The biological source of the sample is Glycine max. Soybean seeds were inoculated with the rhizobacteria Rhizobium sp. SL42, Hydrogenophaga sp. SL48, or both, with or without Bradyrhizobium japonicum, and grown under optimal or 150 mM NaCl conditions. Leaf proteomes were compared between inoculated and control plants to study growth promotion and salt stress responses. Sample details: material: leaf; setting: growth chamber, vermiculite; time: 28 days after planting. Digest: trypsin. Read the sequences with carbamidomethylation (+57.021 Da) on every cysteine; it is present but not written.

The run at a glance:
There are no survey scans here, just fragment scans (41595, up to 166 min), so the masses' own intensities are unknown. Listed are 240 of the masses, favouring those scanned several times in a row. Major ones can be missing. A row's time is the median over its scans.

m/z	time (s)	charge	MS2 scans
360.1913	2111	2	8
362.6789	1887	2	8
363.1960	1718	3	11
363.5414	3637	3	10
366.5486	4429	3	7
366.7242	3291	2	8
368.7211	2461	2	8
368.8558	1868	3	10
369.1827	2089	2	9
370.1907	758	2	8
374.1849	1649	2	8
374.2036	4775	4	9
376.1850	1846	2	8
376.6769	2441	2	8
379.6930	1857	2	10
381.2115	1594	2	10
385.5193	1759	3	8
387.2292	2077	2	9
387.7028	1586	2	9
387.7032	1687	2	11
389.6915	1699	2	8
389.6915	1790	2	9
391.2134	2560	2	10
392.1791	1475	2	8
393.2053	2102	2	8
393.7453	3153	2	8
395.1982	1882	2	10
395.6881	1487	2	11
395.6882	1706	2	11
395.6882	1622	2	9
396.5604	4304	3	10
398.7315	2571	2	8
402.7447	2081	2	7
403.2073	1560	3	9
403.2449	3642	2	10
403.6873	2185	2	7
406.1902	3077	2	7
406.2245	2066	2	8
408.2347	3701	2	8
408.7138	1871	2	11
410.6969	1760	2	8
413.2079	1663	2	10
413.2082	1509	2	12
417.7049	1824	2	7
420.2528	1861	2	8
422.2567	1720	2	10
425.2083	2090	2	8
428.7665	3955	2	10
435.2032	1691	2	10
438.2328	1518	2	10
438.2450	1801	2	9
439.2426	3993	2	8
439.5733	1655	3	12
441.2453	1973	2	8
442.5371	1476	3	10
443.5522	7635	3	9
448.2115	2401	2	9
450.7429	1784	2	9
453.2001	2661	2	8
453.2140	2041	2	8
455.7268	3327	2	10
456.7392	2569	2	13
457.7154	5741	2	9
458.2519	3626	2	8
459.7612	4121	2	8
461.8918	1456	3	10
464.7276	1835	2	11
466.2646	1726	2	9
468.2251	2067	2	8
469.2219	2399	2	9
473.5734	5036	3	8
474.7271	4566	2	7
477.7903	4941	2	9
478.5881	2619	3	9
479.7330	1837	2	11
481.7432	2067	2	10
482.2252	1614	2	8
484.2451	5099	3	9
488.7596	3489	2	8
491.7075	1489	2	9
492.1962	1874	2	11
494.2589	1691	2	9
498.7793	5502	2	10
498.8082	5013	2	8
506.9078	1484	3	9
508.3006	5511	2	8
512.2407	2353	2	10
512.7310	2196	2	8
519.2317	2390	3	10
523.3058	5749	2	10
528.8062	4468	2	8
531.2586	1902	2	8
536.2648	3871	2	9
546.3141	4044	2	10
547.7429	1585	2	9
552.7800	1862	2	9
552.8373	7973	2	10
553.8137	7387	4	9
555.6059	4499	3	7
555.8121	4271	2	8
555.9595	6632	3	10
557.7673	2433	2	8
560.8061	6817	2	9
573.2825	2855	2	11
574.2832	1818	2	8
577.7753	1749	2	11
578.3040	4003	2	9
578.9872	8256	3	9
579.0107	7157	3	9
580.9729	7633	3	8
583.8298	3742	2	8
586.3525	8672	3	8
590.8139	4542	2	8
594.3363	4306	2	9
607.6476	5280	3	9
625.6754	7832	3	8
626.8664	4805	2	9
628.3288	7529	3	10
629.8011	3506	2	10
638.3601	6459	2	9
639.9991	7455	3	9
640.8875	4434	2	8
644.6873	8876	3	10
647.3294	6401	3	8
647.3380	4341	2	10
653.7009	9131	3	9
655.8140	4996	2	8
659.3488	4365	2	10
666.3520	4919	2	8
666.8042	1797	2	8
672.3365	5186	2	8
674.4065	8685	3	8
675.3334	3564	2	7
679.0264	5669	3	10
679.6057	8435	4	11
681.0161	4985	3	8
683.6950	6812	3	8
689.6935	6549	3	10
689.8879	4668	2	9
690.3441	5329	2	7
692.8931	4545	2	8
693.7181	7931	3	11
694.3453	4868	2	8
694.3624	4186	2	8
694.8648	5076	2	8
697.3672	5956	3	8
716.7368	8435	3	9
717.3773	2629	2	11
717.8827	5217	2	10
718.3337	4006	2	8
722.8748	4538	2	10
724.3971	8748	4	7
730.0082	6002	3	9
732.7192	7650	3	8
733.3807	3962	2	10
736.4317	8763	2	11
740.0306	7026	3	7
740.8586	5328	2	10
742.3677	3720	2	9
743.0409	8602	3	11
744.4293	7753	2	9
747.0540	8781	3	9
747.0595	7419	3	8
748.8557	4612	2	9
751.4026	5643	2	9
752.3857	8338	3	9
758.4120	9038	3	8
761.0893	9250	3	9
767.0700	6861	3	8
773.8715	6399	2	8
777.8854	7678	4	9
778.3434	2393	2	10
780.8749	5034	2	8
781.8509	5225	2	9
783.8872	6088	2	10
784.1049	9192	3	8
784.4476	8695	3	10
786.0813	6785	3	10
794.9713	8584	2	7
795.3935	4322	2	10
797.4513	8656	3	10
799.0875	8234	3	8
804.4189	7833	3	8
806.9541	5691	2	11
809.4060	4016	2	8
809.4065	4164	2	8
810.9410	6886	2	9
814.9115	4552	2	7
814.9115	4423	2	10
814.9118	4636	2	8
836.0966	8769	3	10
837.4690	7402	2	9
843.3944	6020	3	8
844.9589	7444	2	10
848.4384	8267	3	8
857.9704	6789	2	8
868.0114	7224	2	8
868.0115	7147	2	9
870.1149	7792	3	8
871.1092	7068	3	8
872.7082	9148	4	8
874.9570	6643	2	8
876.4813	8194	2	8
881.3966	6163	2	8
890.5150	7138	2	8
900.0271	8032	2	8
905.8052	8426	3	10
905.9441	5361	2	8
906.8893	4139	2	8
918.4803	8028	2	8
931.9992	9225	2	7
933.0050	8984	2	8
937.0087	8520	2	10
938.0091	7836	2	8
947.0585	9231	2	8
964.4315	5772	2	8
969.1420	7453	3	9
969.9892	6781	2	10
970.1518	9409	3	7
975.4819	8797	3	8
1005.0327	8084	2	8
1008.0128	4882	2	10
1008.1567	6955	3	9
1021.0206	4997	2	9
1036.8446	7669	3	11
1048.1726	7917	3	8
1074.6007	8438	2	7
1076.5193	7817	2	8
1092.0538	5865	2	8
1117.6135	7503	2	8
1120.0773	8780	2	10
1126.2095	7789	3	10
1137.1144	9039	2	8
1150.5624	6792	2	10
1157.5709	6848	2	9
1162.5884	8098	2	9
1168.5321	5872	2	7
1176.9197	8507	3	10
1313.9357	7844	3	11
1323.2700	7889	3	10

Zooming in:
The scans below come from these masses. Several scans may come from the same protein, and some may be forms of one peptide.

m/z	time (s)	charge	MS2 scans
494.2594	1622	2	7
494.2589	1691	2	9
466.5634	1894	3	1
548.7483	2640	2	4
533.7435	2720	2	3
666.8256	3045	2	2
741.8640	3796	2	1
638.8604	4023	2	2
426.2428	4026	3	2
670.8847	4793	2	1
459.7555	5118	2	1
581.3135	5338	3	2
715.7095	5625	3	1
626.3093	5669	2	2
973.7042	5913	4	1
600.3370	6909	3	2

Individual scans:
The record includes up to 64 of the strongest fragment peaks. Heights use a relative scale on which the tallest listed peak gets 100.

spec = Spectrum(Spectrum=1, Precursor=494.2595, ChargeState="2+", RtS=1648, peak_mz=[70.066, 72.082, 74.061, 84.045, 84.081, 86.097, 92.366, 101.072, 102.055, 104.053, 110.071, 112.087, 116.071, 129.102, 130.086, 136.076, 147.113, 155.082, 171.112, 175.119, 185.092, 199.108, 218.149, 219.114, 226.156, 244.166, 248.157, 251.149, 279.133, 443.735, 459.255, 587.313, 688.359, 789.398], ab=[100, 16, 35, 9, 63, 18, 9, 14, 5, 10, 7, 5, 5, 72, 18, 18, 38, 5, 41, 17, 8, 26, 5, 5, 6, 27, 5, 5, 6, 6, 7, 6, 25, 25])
Call: TPTTQSQPK
Probability correct: 0.99
Ion assignments: 70.066 imm. P; 74.061 a1; 84.045 imm. Q-NH3; 84.081 imm. K-NH3; 101.072 imm. Q; 129.102 y1-H2O; 130.086 y1-NH3; 147.113 y1; 171.112 a2; 199.108 b2; 226.156 y2-H2O; 244.166 y2; 443.735 y8++; 459.255 y4; 587.313 y5; 688.359 y6

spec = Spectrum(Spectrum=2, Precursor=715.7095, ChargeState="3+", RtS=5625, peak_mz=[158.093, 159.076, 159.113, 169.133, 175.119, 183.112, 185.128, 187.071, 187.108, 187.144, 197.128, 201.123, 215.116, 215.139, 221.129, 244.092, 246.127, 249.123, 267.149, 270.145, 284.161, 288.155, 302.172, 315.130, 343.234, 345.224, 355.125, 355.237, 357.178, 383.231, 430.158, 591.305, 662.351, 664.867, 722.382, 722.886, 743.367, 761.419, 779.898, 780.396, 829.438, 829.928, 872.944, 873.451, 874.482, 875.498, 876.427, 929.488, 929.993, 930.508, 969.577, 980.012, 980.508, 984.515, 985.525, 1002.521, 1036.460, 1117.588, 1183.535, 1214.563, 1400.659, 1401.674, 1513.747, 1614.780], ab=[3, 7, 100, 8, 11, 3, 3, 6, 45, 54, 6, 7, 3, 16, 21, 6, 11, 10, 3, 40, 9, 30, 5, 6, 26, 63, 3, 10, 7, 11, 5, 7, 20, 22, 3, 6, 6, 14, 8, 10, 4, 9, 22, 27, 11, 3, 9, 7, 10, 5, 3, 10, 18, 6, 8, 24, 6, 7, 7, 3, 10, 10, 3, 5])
Call: SVTISVDDGIRPGTTVSDLGR
Probability correct: 0.99
Ion assignments: 158.093 y1-NH3; 159.076 int GT; 159.113 a2; 175.119 y1; 183.112 int VT-H2O; 187.108 b2; 187.144 int TI-CO; 197.128 int TI-H2O; 201.123 int VT; 215.116 y2-NH3; 215.139 int TI; 270.145 b3-H2O; 284.161 int TIS-H2O; 288.155 b3; 302.172 int TIS; 345.224 y3; 357.178 int PGTT; 383.231 b4-H2O; 664.867 y13++; 722.382 y14++; 779.898 y15++; 780.396 y15++ iso1; 829.438 y16++; 872.944 y17++; 873.451 y17++ iso1; 929.488 y18++; 929.993 y18++ iso1; 980.012 y19++; 980.508 y19++ iso1; 984.515 y10-H2O; 1002.521 y10

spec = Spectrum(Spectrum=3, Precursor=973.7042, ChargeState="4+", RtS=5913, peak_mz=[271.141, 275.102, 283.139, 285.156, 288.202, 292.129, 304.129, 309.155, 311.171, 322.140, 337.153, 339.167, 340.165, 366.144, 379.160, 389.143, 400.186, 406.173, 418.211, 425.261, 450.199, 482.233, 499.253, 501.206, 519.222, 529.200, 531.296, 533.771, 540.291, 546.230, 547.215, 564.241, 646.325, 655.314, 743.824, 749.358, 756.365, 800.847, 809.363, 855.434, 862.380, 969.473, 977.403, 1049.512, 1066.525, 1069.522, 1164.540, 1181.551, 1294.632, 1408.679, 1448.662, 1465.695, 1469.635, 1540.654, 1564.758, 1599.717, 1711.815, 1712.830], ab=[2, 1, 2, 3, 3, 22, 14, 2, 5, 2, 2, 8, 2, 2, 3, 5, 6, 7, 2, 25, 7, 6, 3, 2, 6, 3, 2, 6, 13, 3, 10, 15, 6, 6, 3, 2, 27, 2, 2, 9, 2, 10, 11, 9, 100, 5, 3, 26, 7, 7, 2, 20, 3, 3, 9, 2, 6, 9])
Call: ASYQNPQGAQNEHDPNNTTIFVGNLDPNVTDDHLR
Probability correct: 0.99
Ion assignments: 271.141 int VGN; 283.139 int PQG; 285.156 int GNL; 288.202 y2; 292.129 int YQ; 304.129 b3-H2O; 311.171 int PNV; 322.140 b3; 379.160 int SYQ; 406.173 int YQN; 418.211 int FVGN; 425.261 y3; 450.199 b4; 482.233 int PQGAQ; 533.771 y9++; 540.291 y4; 546.230 b5-H2O; 547.215 b5-NH3; 564.241 b5; 655.314 y5; 756.365 y6; 855.434 y7; 969.473 y8; 1049.512 y9-NH3; 1066.525 y9; 1164.540 b21++; 1181.551 y10; 1294.632 y11; 1408.679 y12; 1448.662 y13-NH3; 1465.695 y13; 1540.654 b14; 1564.758 y14; 1711.815 y15; 1712.830 y31-H2O++

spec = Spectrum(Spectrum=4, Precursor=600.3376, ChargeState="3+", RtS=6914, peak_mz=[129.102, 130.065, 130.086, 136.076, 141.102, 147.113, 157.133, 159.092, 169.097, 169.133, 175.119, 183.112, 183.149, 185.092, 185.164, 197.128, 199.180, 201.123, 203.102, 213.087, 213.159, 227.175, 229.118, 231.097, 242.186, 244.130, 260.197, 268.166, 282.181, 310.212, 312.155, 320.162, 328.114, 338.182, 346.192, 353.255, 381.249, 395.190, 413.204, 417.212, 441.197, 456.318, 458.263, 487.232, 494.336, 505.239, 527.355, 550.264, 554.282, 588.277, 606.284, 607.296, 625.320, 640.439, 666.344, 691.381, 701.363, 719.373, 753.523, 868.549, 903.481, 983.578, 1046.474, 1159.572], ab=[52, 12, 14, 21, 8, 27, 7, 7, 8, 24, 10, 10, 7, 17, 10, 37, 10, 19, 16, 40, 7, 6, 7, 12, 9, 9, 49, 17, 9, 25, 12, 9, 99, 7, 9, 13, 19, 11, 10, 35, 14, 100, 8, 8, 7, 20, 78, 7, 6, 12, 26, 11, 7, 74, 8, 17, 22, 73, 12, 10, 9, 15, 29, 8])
Call: GGFKDTLPDDLLAPVLK
Probability correct: 0.99
Ion assignments: 129.102 y1-H2O; 130.086 y1-NH3; 141.102 int AP-CO; 147.113 y1; 169.097 int AP; 169.133 int PV-CO; 185.092 int PD-CO; 185.164 int VL-CO; 197.128 int PV; 199.180 int LL-CO; 201.123 int DL-CO; 213.087 int PD; 213.159 int VL; 227.175 int LL; 229.118 int DL; 242.186 y2-H2O; 244.130 int KD; 260.197 y2; 268.166 int APV; 282.181 int LAP; 310.212 int PVL; 328.114 int PDD; 381.249 int LAPV; 441.197 int LPDD; 456.318 y4; 458.263 int KDTL; 487.232 b5-H2O; 505.239 b5; 527.355 y5; 554.282 int PDDLL; 588.277 b6-H2O; 606.284 b6; 625.320 int PDDLLA; 640.439 y6; 691.381 a7; 701.363 b7-H2O; 719.373 b7; 753.523 y7; 868.549 y8; 983.578 y9; 1046.474 b10; 1159.572 b11

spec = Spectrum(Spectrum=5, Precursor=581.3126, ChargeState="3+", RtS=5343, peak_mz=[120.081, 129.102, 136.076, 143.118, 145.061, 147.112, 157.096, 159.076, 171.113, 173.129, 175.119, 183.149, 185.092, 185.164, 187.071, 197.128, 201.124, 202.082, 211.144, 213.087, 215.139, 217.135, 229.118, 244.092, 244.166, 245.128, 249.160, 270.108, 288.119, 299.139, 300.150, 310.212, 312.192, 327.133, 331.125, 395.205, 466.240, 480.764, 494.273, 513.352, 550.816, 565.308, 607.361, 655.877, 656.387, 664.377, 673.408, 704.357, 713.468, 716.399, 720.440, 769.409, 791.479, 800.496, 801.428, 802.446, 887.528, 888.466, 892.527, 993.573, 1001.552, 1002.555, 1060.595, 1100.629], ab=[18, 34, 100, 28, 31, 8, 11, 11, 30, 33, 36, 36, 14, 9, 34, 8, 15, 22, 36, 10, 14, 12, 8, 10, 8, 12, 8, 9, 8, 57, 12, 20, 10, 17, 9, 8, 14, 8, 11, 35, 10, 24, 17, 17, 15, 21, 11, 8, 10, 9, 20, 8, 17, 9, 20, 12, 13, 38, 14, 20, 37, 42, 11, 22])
Call: SGGETPIVLSHVVYQR
Probability correct: 0.99
Ion assignments: 136.076 imm. Y; 145.061 b2; 175.119 y1; 202.082 b3; 244.092 int GGE; 270.108 int GET-H2O; 288.119 int GET; 310.212 int PIV; 312.192 int TPI; 331.125 b4; 466.240 y3; 550.816 y9++; 565.308 y4; 607.361 y10++; 655.877 y11++; 664.377 y5; 801.428 y6; 888.466 y7; 1001.552 y8; 1100.629 y9
Further peaks fit a co-eluting peptide: YYIGEIDSSTVPLKR, charge 3, m/z 580.98; its peaks: 327.133 b2; 513.352 y4; 713.468 y6; 800.496 y7; 887.528 y8; 1002.555 y9

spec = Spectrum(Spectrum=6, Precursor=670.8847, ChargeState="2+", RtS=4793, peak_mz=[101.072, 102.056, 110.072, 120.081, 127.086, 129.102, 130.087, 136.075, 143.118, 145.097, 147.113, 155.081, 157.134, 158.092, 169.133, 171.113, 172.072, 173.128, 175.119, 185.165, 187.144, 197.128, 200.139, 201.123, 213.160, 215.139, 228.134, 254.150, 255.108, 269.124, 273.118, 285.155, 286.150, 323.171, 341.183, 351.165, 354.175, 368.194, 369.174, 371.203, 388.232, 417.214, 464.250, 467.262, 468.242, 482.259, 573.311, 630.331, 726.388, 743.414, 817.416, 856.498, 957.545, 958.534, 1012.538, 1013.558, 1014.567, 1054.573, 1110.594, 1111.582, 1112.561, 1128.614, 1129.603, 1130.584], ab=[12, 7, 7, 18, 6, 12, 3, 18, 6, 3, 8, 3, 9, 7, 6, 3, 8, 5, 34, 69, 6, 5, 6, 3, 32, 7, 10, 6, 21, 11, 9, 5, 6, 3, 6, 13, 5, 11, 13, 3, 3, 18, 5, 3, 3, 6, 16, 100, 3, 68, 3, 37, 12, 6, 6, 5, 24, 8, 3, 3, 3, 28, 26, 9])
Call: VLNGTLLGGQNVR
Probability correct: 0.99
Ion assignments: 101.072 imm. Q; 143.118 int LG-CO; 158.092 y1-NH3; 171.113 int LG; 172.072 int NG; 175.119 y1; 185.165 a2; 187.144 int TL-CO; 197.128 int TL-H2O; 200.139 int LN-CO; 213.160 b2; 215.139 int TL; 228.134 int LN; 255.108 int NGT-H2O; 273.118 int NGT; 285.155 int LNG; 371.203 y3-NH3; 388.232 y3; 467.262 b5-H2O; 468.242 b5-NH3; 573.311 y5; 630.331 y6; 726.388 y7-NH3; 743.414 y7; 856.498 y8; 957.545 y9; 1014.567 y10; 1110.594 y11-H2O; 1111.582 y11-NH3; 1128.614 y11

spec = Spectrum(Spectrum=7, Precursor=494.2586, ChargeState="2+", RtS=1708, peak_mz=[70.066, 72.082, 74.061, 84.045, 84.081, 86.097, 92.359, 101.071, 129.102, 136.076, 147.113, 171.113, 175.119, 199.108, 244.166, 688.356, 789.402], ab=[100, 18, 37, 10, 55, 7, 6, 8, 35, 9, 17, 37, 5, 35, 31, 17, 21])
Same precursor as scan 1. Shared peaks include that scan's b2, y1, y2 and y6.
Call: TPTTQSQPK
Probability correct: 0.99
Ion assignments: 70.066 imm. P; 74.061 a1; 84.045 imm. Q-NH3; 84.081 imm. K-NH3; 101.071 imm. Q; 129.102 y1-H2O; 147.113 y1; 171.113 a2; 199.108 b2; 244.166 y2; 688.356 y6; 789.402 y7

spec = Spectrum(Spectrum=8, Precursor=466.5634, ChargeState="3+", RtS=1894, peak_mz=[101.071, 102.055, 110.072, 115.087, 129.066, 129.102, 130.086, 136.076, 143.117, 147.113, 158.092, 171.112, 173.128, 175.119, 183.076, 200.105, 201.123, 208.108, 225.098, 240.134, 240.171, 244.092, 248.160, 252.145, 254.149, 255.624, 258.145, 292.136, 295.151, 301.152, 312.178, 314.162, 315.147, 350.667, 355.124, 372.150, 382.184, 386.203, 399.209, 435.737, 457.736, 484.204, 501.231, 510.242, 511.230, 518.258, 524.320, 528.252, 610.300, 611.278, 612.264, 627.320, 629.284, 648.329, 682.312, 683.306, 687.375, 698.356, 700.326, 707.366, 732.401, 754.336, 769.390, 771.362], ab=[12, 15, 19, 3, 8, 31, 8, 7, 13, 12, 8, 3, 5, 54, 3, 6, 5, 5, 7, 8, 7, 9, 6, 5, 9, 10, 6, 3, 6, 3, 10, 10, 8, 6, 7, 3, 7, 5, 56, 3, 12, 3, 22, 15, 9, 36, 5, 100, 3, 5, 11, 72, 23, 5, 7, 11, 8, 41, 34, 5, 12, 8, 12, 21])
Call: KEQDQAAVESHR
Probability correct: 0.99
Ion assignments: 101.071 imm. Q; 102.055 imm. E; 110.072 imm. H; 143.117 int AV-CO; 158.092 y1-NH3; 171.112 int AV; 175.119 y1; 200.105 y3++; 225.098 int SH; 240.134 b2-H2O; 244.092 int QD; 255.624 y4-H2O++; 258.145 b2; 295.151 y2-NH3; 312.178 y2; 314.162 y5++; 315.147 b5++; 350.667 b6++; 372.150 int QDQ; 382.184 y3-NH3; 386.203 b3; 399.209 y3; 484.204 b4-NH3; 501.231 b4; 510.242 y4-H2O; 511.230 y4-NH3; 528.252 y4; 611.278 b5-H2O; 612.264 b5-NH3; 627.320 y5; 629.284 b5; 682.312 b6-H2O; 683.306 b6-NH3; 698.356 y6; 700.326 b6; 754.336 b7-NH3; 769.390 y7; 771.362 b7

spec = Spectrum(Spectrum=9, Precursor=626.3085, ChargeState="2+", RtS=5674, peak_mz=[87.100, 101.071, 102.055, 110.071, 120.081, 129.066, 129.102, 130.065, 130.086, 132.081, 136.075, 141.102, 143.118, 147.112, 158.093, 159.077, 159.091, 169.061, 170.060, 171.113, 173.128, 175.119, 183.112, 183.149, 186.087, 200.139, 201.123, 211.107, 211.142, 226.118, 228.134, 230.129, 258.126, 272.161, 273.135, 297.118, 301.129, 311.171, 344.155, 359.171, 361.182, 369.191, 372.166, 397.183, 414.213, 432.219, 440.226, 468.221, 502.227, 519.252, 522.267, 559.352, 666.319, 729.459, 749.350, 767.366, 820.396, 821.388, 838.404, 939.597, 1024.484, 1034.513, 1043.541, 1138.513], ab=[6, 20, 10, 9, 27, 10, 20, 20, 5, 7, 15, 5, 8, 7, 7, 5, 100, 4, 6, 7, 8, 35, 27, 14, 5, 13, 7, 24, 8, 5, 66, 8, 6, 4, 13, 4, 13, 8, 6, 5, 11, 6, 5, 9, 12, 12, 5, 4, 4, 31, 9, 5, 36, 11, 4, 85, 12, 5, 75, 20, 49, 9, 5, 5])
Call: LNWATFSAGER
Probability correct: 0.99
Ion assignments: 101.071 int AG-CO; 102.055 imm. E; 120.081 imm. F; 129.066 int AG; 158.093 y1-NH3; 159.077 int SA; 159.091 imm. W; 175.119 y1; 200.139 a2; 211.107 b2-NH3; 228.134 b2; 273.135 int NW-CO; 301.129 int NW; 344.155 y3-NH3; 359.171 int WAT; 361.182 y3; 372.166 int NWA; 397.183 b3-NH3; 414.213 b3; 432.219 y4; 468.221 b4-NH3; 502.227 y5-NH3; 519.252 y5; 666.319 y6; 749.350 y7-H2O; 767.366 y7; 820.396 b7; 838.404 y8; 1024.484 y9

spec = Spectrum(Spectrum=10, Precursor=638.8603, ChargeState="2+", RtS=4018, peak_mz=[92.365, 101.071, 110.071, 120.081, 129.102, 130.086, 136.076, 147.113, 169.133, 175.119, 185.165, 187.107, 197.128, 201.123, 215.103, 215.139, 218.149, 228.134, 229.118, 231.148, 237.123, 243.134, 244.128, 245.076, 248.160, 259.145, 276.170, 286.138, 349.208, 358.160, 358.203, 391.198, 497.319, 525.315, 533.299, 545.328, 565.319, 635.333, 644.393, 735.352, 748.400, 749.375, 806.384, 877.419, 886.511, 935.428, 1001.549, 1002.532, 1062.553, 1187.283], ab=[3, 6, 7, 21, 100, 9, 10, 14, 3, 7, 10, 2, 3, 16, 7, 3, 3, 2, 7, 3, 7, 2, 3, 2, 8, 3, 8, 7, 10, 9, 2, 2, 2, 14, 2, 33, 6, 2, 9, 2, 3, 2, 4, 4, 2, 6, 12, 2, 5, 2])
Call: FKDEIVPVTTK
Probability correct: 0.99
Ion assignments: 120.081 imm. F; 129.102 y1-H2O; 130.086 y1-NH3; 147.113 y1; 248.160 y2; 259.145 b2-NH3; 276.170 b2; 349.208 y3; 358.160 int DEI; 391.198 b3; 545.328 y5; 644.393 y6; 1001.549 y9

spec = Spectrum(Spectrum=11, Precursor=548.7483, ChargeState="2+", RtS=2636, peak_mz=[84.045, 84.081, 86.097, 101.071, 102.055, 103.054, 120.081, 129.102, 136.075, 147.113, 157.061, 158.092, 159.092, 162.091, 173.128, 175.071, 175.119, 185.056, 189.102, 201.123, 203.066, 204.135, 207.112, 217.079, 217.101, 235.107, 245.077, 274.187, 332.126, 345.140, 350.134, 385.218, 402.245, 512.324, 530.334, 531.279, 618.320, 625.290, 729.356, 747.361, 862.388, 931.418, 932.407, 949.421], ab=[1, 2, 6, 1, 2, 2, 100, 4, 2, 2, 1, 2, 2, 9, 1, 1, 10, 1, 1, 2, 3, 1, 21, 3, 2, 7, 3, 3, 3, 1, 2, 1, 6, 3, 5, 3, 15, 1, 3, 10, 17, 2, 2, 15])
Call: FSDESEQVR
Probability correct: 0.99
Ion assignments: 84.045 imm. E-H2O; 101.071 imm. Q; 102.055 imm. E; 120.081 imm. F; 158.092 y1-NH3; 175.071 int SD-CO; 175.119 y1; 185.056 int SD-H2O; 203.066 int SD; 207.112 a2; 235.107 b2; 245.077 int DE; 274.187 y2; 332.126 b3-H2O; 345.140 int SEQ; 350.134 b3; 385.218 y3-NH3; 402.245 y3; 618.320 y5; 729.356 y6-H2O; 747.361 y6; 862.388 y7; 931.418 y8-H2O; 949.421 y8

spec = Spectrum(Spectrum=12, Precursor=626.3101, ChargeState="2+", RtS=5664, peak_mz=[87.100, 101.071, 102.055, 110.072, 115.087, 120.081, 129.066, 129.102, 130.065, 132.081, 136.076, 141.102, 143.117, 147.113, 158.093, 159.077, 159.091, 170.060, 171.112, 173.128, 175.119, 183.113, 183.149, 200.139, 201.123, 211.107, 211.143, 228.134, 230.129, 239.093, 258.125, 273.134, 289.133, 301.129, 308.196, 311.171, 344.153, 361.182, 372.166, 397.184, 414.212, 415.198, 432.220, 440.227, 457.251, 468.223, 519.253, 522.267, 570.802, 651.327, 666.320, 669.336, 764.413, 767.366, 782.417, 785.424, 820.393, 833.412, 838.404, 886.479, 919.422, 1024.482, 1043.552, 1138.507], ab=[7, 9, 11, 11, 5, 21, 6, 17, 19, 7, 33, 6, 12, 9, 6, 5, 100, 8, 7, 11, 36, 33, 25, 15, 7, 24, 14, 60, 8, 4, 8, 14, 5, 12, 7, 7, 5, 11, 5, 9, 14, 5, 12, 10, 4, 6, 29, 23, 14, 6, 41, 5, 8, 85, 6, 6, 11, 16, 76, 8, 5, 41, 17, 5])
The same precursor as scan 9 and at about the same time. Recurring here: that scan's y1, y3, y4, y5, y6, y7, y8 and y9.
Call: LNWATFSAGER
Probability correct: 0.99
Ion assignments: 101.071 int AG-CO; 102.055 imm. E; 120.081 imm. F; 129.066 int AG; 158.093 y1-NH3; 159.077 int SA; 159.091 imm. W; 175.119 y1; 200.139 a2; 211.107 b2-NH3; 228.134 b2; 230.129 int WA-CO; 258.125 int WA; 273.134 int NW-CO; 301.129 int NW; 344.153 y3-NH3; 361.182 y3; 372.166 int NWA; 397.184 b3-NH3; 414.212 b3; 432.220 y4; 468.223 b4-NH3; 519.253 y5; 666.320 y6; 767.366 y7; 820.393 b7; 838.404 y8; 1024.482 y9

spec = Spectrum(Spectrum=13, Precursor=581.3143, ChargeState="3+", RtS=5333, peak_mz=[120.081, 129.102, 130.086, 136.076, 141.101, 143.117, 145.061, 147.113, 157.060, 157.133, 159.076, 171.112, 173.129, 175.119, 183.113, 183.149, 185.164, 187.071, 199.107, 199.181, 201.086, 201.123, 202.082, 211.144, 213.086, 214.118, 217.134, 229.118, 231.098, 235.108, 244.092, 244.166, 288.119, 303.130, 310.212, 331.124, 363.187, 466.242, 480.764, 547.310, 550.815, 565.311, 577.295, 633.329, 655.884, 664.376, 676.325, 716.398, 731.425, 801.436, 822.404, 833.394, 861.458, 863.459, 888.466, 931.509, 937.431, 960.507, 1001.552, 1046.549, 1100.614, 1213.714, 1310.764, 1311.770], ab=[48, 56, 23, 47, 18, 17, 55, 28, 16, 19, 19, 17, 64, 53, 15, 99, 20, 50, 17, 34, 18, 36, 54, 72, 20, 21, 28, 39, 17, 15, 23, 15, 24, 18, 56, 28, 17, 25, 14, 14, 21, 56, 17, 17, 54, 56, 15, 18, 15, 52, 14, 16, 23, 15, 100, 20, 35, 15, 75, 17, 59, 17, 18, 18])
Same precursor as scan 5 and at about the same time. Shared peaks include that scan's y4, y5, y6, y7, y8, y9, y9++ and y11++.
Call: SGGETPIVLSHVVYQR
Probability correct: 0.99
Ion assignments: 136.076 imm. Y; 145.061 b2; 175.119 y1; 202.082 b3; 244.092 int GGE; 288.119 int GET; 303.130 a4; 310.212 int PIV; 331.124 b4; 466.242 y3; 550.815 y9++; 565.311 y4; 655.884 y11++; 664.376 y5; 801.436 y6; 888.466 y7; 1001.552 y8; 1100.614 y9; 1213.714 y10; 1310.764 y11; 1311.770 y11 iso1

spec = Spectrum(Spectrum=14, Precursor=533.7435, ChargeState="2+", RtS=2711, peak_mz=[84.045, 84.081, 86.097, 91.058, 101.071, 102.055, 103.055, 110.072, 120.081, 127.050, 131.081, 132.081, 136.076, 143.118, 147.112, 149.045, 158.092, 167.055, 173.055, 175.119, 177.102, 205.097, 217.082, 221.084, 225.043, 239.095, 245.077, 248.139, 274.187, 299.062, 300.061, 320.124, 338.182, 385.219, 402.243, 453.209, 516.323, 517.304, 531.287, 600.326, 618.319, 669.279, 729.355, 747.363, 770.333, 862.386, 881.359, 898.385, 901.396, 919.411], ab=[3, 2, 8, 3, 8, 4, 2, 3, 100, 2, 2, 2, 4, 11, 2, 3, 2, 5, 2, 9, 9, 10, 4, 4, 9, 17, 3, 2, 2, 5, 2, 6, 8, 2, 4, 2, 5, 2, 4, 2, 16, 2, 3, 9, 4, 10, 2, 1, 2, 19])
Call: FGDESEQVR
Probability correct: 0.99
Ion assignments: 84.045 imm. E-H2O; 101.071 imm. Q; 102.055 imm. E; 120.081 imm. F; 158.092 y1-NH3; 173.055 int GD; 175.119 y1; 177.102 a2; 205.097 b2; 217.082 int ES; 245.077 int DE; 274.187 y2; 320.124 b3; 385.219 y3-NH3; 402.243 y3; 531.287 y4; 618.319 y5; 729.355 y6-H2O; 747.363 y6; 862.386 y7; 901.396 y8-H2O; 919.411 y8

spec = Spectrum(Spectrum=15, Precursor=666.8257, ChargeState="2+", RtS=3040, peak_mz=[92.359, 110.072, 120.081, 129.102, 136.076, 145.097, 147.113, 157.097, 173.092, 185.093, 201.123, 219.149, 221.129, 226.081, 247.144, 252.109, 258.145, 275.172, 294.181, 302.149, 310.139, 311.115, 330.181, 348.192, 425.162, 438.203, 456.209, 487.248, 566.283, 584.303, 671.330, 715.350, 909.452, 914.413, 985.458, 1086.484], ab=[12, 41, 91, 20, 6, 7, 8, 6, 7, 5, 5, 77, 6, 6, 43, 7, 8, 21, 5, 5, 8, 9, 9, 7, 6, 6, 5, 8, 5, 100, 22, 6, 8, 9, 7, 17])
Call: VFTANESPPDQK
Probability correct: 0.99
Ion assignments: 120.081 imm. F; 129.102 y1-H2O; 145.097 int TA-CO; 147.113 y1; 157.097 int SP-CO; 173.092 int TA; 185.093 int SP; 219.149 a2; 247.144 b2; 258.145 y2-NH3; 275.172 y2; 310.139 int PPD; 330.181 b3-H2O; 348.192 b3; 487.248 y4; 584.303 y5; 671.330 y6; 914.413 y8; 985.458 y9

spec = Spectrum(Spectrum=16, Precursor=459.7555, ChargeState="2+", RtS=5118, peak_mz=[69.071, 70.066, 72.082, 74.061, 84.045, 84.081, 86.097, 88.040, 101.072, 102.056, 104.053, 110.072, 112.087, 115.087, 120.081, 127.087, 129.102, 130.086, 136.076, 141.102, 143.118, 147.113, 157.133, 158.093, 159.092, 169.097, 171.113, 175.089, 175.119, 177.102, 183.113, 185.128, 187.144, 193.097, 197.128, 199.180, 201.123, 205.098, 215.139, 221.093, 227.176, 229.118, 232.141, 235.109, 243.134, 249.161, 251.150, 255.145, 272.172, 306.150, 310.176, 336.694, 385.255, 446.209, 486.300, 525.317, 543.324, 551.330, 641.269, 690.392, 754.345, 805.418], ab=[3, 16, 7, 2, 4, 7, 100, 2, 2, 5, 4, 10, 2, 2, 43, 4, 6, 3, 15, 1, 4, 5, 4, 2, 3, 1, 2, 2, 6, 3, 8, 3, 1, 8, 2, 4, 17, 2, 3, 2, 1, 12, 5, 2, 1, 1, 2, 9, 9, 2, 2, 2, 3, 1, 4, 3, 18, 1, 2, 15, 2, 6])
Call: LDFGTIPR
Probability correct: 0.99
Ion assignments: 70.066 imm. P; 74.061 imm. T; 86.097 imm. L/I; 88.040 imm. D; 112.087 imm. R-NH3; 120.081 imm. F; 158.093 y1-NH3; 175.119 y1; 177.102 int FG-CO; 187.144 int TI-CO; 197.128 int TI-H2O; 201.123 a2; 205.098 int FG; 215.139 int TI; 229.118 b2; 255.145 y2-NH3; 272.172 y2; 336.694 y6-H2O++; 385.255 y3; 486.300 y4; 525.317 y5-H2O; 543.324 y5; 690.392 y6; 805.418 y7

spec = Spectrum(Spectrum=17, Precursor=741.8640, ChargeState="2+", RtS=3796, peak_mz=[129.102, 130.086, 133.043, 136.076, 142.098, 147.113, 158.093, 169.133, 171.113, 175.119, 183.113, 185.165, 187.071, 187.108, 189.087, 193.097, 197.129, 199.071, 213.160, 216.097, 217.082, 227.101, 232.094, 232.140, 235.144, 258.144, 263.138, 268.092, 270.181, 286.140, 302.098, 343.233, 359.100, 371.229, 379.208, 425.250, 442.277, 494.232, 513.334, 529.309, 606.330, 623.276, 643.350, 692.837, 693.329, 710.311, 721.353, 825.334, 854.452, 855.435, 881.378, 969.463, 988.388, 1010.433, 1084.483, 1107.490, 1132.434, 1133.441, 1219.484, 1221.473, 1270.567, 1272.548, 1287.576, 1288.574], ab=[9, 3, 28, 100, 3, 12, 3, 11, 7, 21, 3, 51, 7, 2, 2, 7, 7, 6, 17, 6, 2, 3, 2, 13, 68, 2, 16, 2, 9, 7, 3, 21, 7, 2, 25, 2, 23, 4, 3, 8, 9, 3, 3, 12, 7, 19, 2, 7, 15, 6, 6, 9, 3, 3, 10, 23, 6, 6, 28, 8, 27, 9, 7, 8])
Call: VLGEDDNPNSPIGR
Probability correct: 0.99
Ion assignments: 158.093 y1-NH3; 175.119 y1; 185.165 a2; 213.160 b2; 232.140 y2; 270.181 b3; 302.098 int GED; 425.250 y4-NH3; 442.277 y4; 529.309 y5; 643.350 y6; 854.452 y8; 1270.567 y12
Further peaks fit a co-eluting peptide: YVSGSYDSEDGFR, charge 2, m/z 741.31; its peaks: 263.138 b2; 379.208 y3; 494.232 y4; 623.276 y5; 710.311 y6; 825.334 y7; 988.388 b9; 1219.484 y11

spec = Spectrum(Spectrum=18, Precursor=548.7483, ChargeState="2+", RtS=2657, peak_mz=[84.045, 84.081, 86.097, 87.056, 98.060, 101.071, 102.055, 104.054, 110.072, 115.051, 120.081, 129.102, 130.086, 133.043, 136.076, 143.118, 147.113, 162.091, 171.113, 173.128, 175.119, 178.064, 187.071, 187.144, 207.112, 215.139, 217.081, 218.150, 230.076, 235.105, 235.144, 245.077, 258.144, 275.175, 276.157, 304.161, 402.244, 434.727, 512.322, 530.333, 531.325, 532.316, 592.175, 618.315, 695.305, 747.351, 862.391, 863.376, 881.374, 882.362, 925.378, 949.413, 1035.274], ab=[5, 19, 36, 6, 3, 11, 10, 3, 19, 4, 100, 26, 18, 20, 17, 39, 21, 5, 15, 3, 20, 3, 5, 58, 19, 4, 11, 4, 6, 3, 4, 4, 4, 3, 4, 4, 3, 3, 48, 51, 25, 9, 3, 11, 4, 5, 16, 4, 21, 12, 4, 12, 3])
Same precursor as scan 11 and at about the same time. Recurring here: scan 11's b2, y1, y3, y5, y6, y7 and y8.
Call: FSDESEQVR
Probability correct: 0.99
Ion assignments: 84.045 imm. E-H2O; 101.071 imm. Q; 102.055 imm. E; 120.081 imm. F; 175.119 y1; 207.112 a2; 235.105 b2; 402.244 y3; 618.315 y5; 747.351 y6; 862.391 y7; 949.413 y8

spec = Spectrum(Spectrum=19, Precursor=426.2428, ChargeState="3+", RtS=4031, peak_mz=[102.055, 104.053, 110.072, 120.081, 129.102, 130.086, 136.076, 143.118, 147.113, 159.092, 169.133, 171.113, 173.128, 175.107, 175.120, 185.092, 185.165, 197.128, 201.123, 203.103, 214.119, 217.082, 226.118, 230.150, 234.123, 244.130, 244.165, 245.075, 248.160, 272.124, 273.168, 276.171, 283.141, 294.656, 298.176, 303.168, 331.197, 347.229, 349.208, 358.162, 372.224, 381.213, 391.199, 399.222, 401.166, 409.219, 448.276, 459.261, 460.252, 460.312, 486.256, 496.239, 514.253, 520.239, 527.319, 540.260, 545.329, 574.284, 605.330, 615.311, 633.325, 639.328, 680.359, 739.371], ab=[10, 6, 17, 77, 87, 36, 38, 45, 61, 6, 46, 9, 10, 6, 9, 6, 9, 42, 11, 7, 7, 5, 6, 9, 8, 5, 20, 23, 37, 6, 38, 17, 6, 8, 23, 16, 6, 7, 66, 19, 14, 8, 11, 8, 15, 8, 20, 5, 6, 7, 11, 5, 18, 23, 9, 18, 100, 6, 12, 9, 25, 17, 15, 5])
Same neutral mass as scan 10, at another charge and at about the same time. Recurring here: that scan's b2, b3, y1, y2, y3 and y5.
Call: FKDEIVPVTTK
Probability correct: 0.99
Ion assignments: 102.055 imm. E; 120.081 imm. F; 129.102 y1-H2O; 130.086 y1-NH3; 147.113 y1; 169.133 int VP-CO; 173.128 int VT-CO; 175.107 y3++; 185.092 int TT-H2O; 197.128 int VP; 201.123 int VT; 203.103 int TT; 217.082 int DE-CO; 230.150 y2-H2O; 244.130 int KD; 245.075 int DE; 248.160 y2; 273.168 y5++; 276.171 b2; 298.176 int PVT; 331.197 y3-H2O; 349.208 y3; 358.162 int DEI; 391.199 b3; 399.222 int PVTT; 448.276 y4; 486.256 int KDEI; 520.239 b4; 527.319 y5-H2O; 545.329 y5; 605.330 a5; 615.311 b5-H2O; 633.325 b5

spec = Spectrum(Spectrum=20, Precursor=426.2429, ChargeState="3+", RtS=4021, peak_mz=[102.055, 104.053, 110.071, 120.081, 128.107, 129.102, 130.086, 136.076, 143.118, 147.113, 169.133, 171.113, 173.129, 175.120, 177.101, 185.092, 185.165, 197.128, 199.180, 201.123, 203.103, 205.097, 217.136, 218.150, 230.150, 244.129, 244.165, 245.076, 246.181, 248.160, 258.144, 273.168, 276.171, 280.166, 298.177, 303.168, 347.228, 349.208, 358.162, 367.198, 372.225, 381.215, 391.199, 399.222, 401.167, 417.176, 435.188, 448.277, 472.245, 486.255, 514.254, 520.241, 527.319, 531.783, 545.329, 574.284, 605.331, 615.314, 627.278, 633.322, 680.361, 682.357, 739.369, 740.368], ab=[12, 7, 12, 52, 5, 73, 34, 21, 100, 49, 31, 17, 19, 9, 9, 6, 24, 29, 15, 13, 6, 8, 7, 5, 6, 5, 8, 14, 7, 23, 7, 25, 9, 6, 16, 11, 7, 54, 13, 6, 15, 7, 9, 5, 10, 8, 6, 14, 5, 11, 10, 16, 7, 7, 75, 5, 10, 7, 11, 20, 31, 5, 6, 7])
Same precursor as scan 19 and at about the same time. Shared peaks include scan 19's b4, b5, y1, y2, y3, y4, y5 and y5++.
Call: FKDEIVPVTTK
Probability correct: 0.99
Ion assignments: 102.055 imm. E; 120.081 imm. F; 129.102 y1-H2O; 130.086 y1-NH3; 147.113 y1; 230.150 y2-H2O; 248.160 y2; 273.168 y5++; 276.171 b2; 280.166 int PVT-H2O; 298.177 int PVT; 349.208 y3; 358.162 int DEI; 391.199 b3; 399.222 int PVTT; 448.277 y4; 486.255 int KDEI; 520.241 b4; 527.319 y5-H2O; 545.329 y5; 605.331 a5; 615.314 b5-H2O; 633.322 b5

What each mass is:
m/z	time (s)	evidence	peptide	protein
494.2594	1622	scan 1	TPTTQSQPK	a variant or close relative of RRM domain-containing protein (I1MR65)
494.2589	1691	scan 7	TPTTQSQPK	a variant or close relative of RRM domain-containing protein (I1MR65)
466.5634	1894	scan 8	KEQDQAAVESHR	acetyl-CoA C-acyltransferase (B0M1A9)
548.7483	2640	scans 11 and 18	FSDESEQVR	a variant or close relative of RRM domain-containing protein (I1MR65)
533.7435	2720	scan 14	FGDESEQVR	RRM domain-containing protein (I1MR65)
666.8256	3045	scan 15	VFTANESPPDQK	TauD/TfdA-like domain-containing protein (C6T8I5)
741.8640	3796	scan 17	VLGEDDNPNSPIGR	TauD/TfdA-like domain-containing protein (C6T8I5)
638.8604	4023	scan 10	FKDEIVPVTTK	acetyl-CoA C-acyltransferase (B0M1A9)
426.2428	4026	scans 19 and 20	FKDEIVPVTTK	acetyl-CoA C-acyltransferase (B0M1A9)
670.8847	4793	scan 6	VLNGTLLGGQNVR	RRM domain-containing protein (I1MR65)
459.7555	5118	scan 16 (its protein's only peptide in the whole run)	LDFGTIPR	Rhodanese domain-containing protein (I1KC98) (rests on one peptide)
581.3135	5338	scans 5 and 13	SGGETPIVLSHVVYQR	TauD/TfdA-like domain-containing protein (C6T8I5)
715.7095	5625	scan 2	SVTISVDDGIRPGTTVSDLGR	acetyl-CoA C-acyltransferase (B0M1A9)
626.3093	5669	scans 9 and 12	LNWATFSAGER	RRM domain-containing protein (I1MR65)
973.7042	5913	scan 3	ASYQNPQGAQNEHDPNNTTIFVGNLDPNVTDDHLR	RRM domain-containing protein (I1MR65)
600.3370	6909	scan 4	GGFKDTLPDDLLAPVLK	acetyl-CoA C-acyltransferase (B0M1A9)

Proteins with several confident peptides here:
- Scans 1, 3, 6, 7, 9, 11, 12, 14 and 18: 6 peptides of RRM domain-containing protein (LOC100796848, I1MR65) or of its close relatives.
- Scans 2, 4, 8, 10, 19 and 20: 4 peptides of acetyl-CoA C-acyltransferase (LOC100170734, B0M1A9). These scans cover residues 68-84, 212-223, 234-244 and 255-275 of its 463 residues.
- Scans 5, 13, 15 and 17: 3 peptides of TauD/TfdA-like domain-containing protein (LOC100797326, C6T8I5). These scans cover residues 99-110, 137-152 and 174-187 of its 323 residues.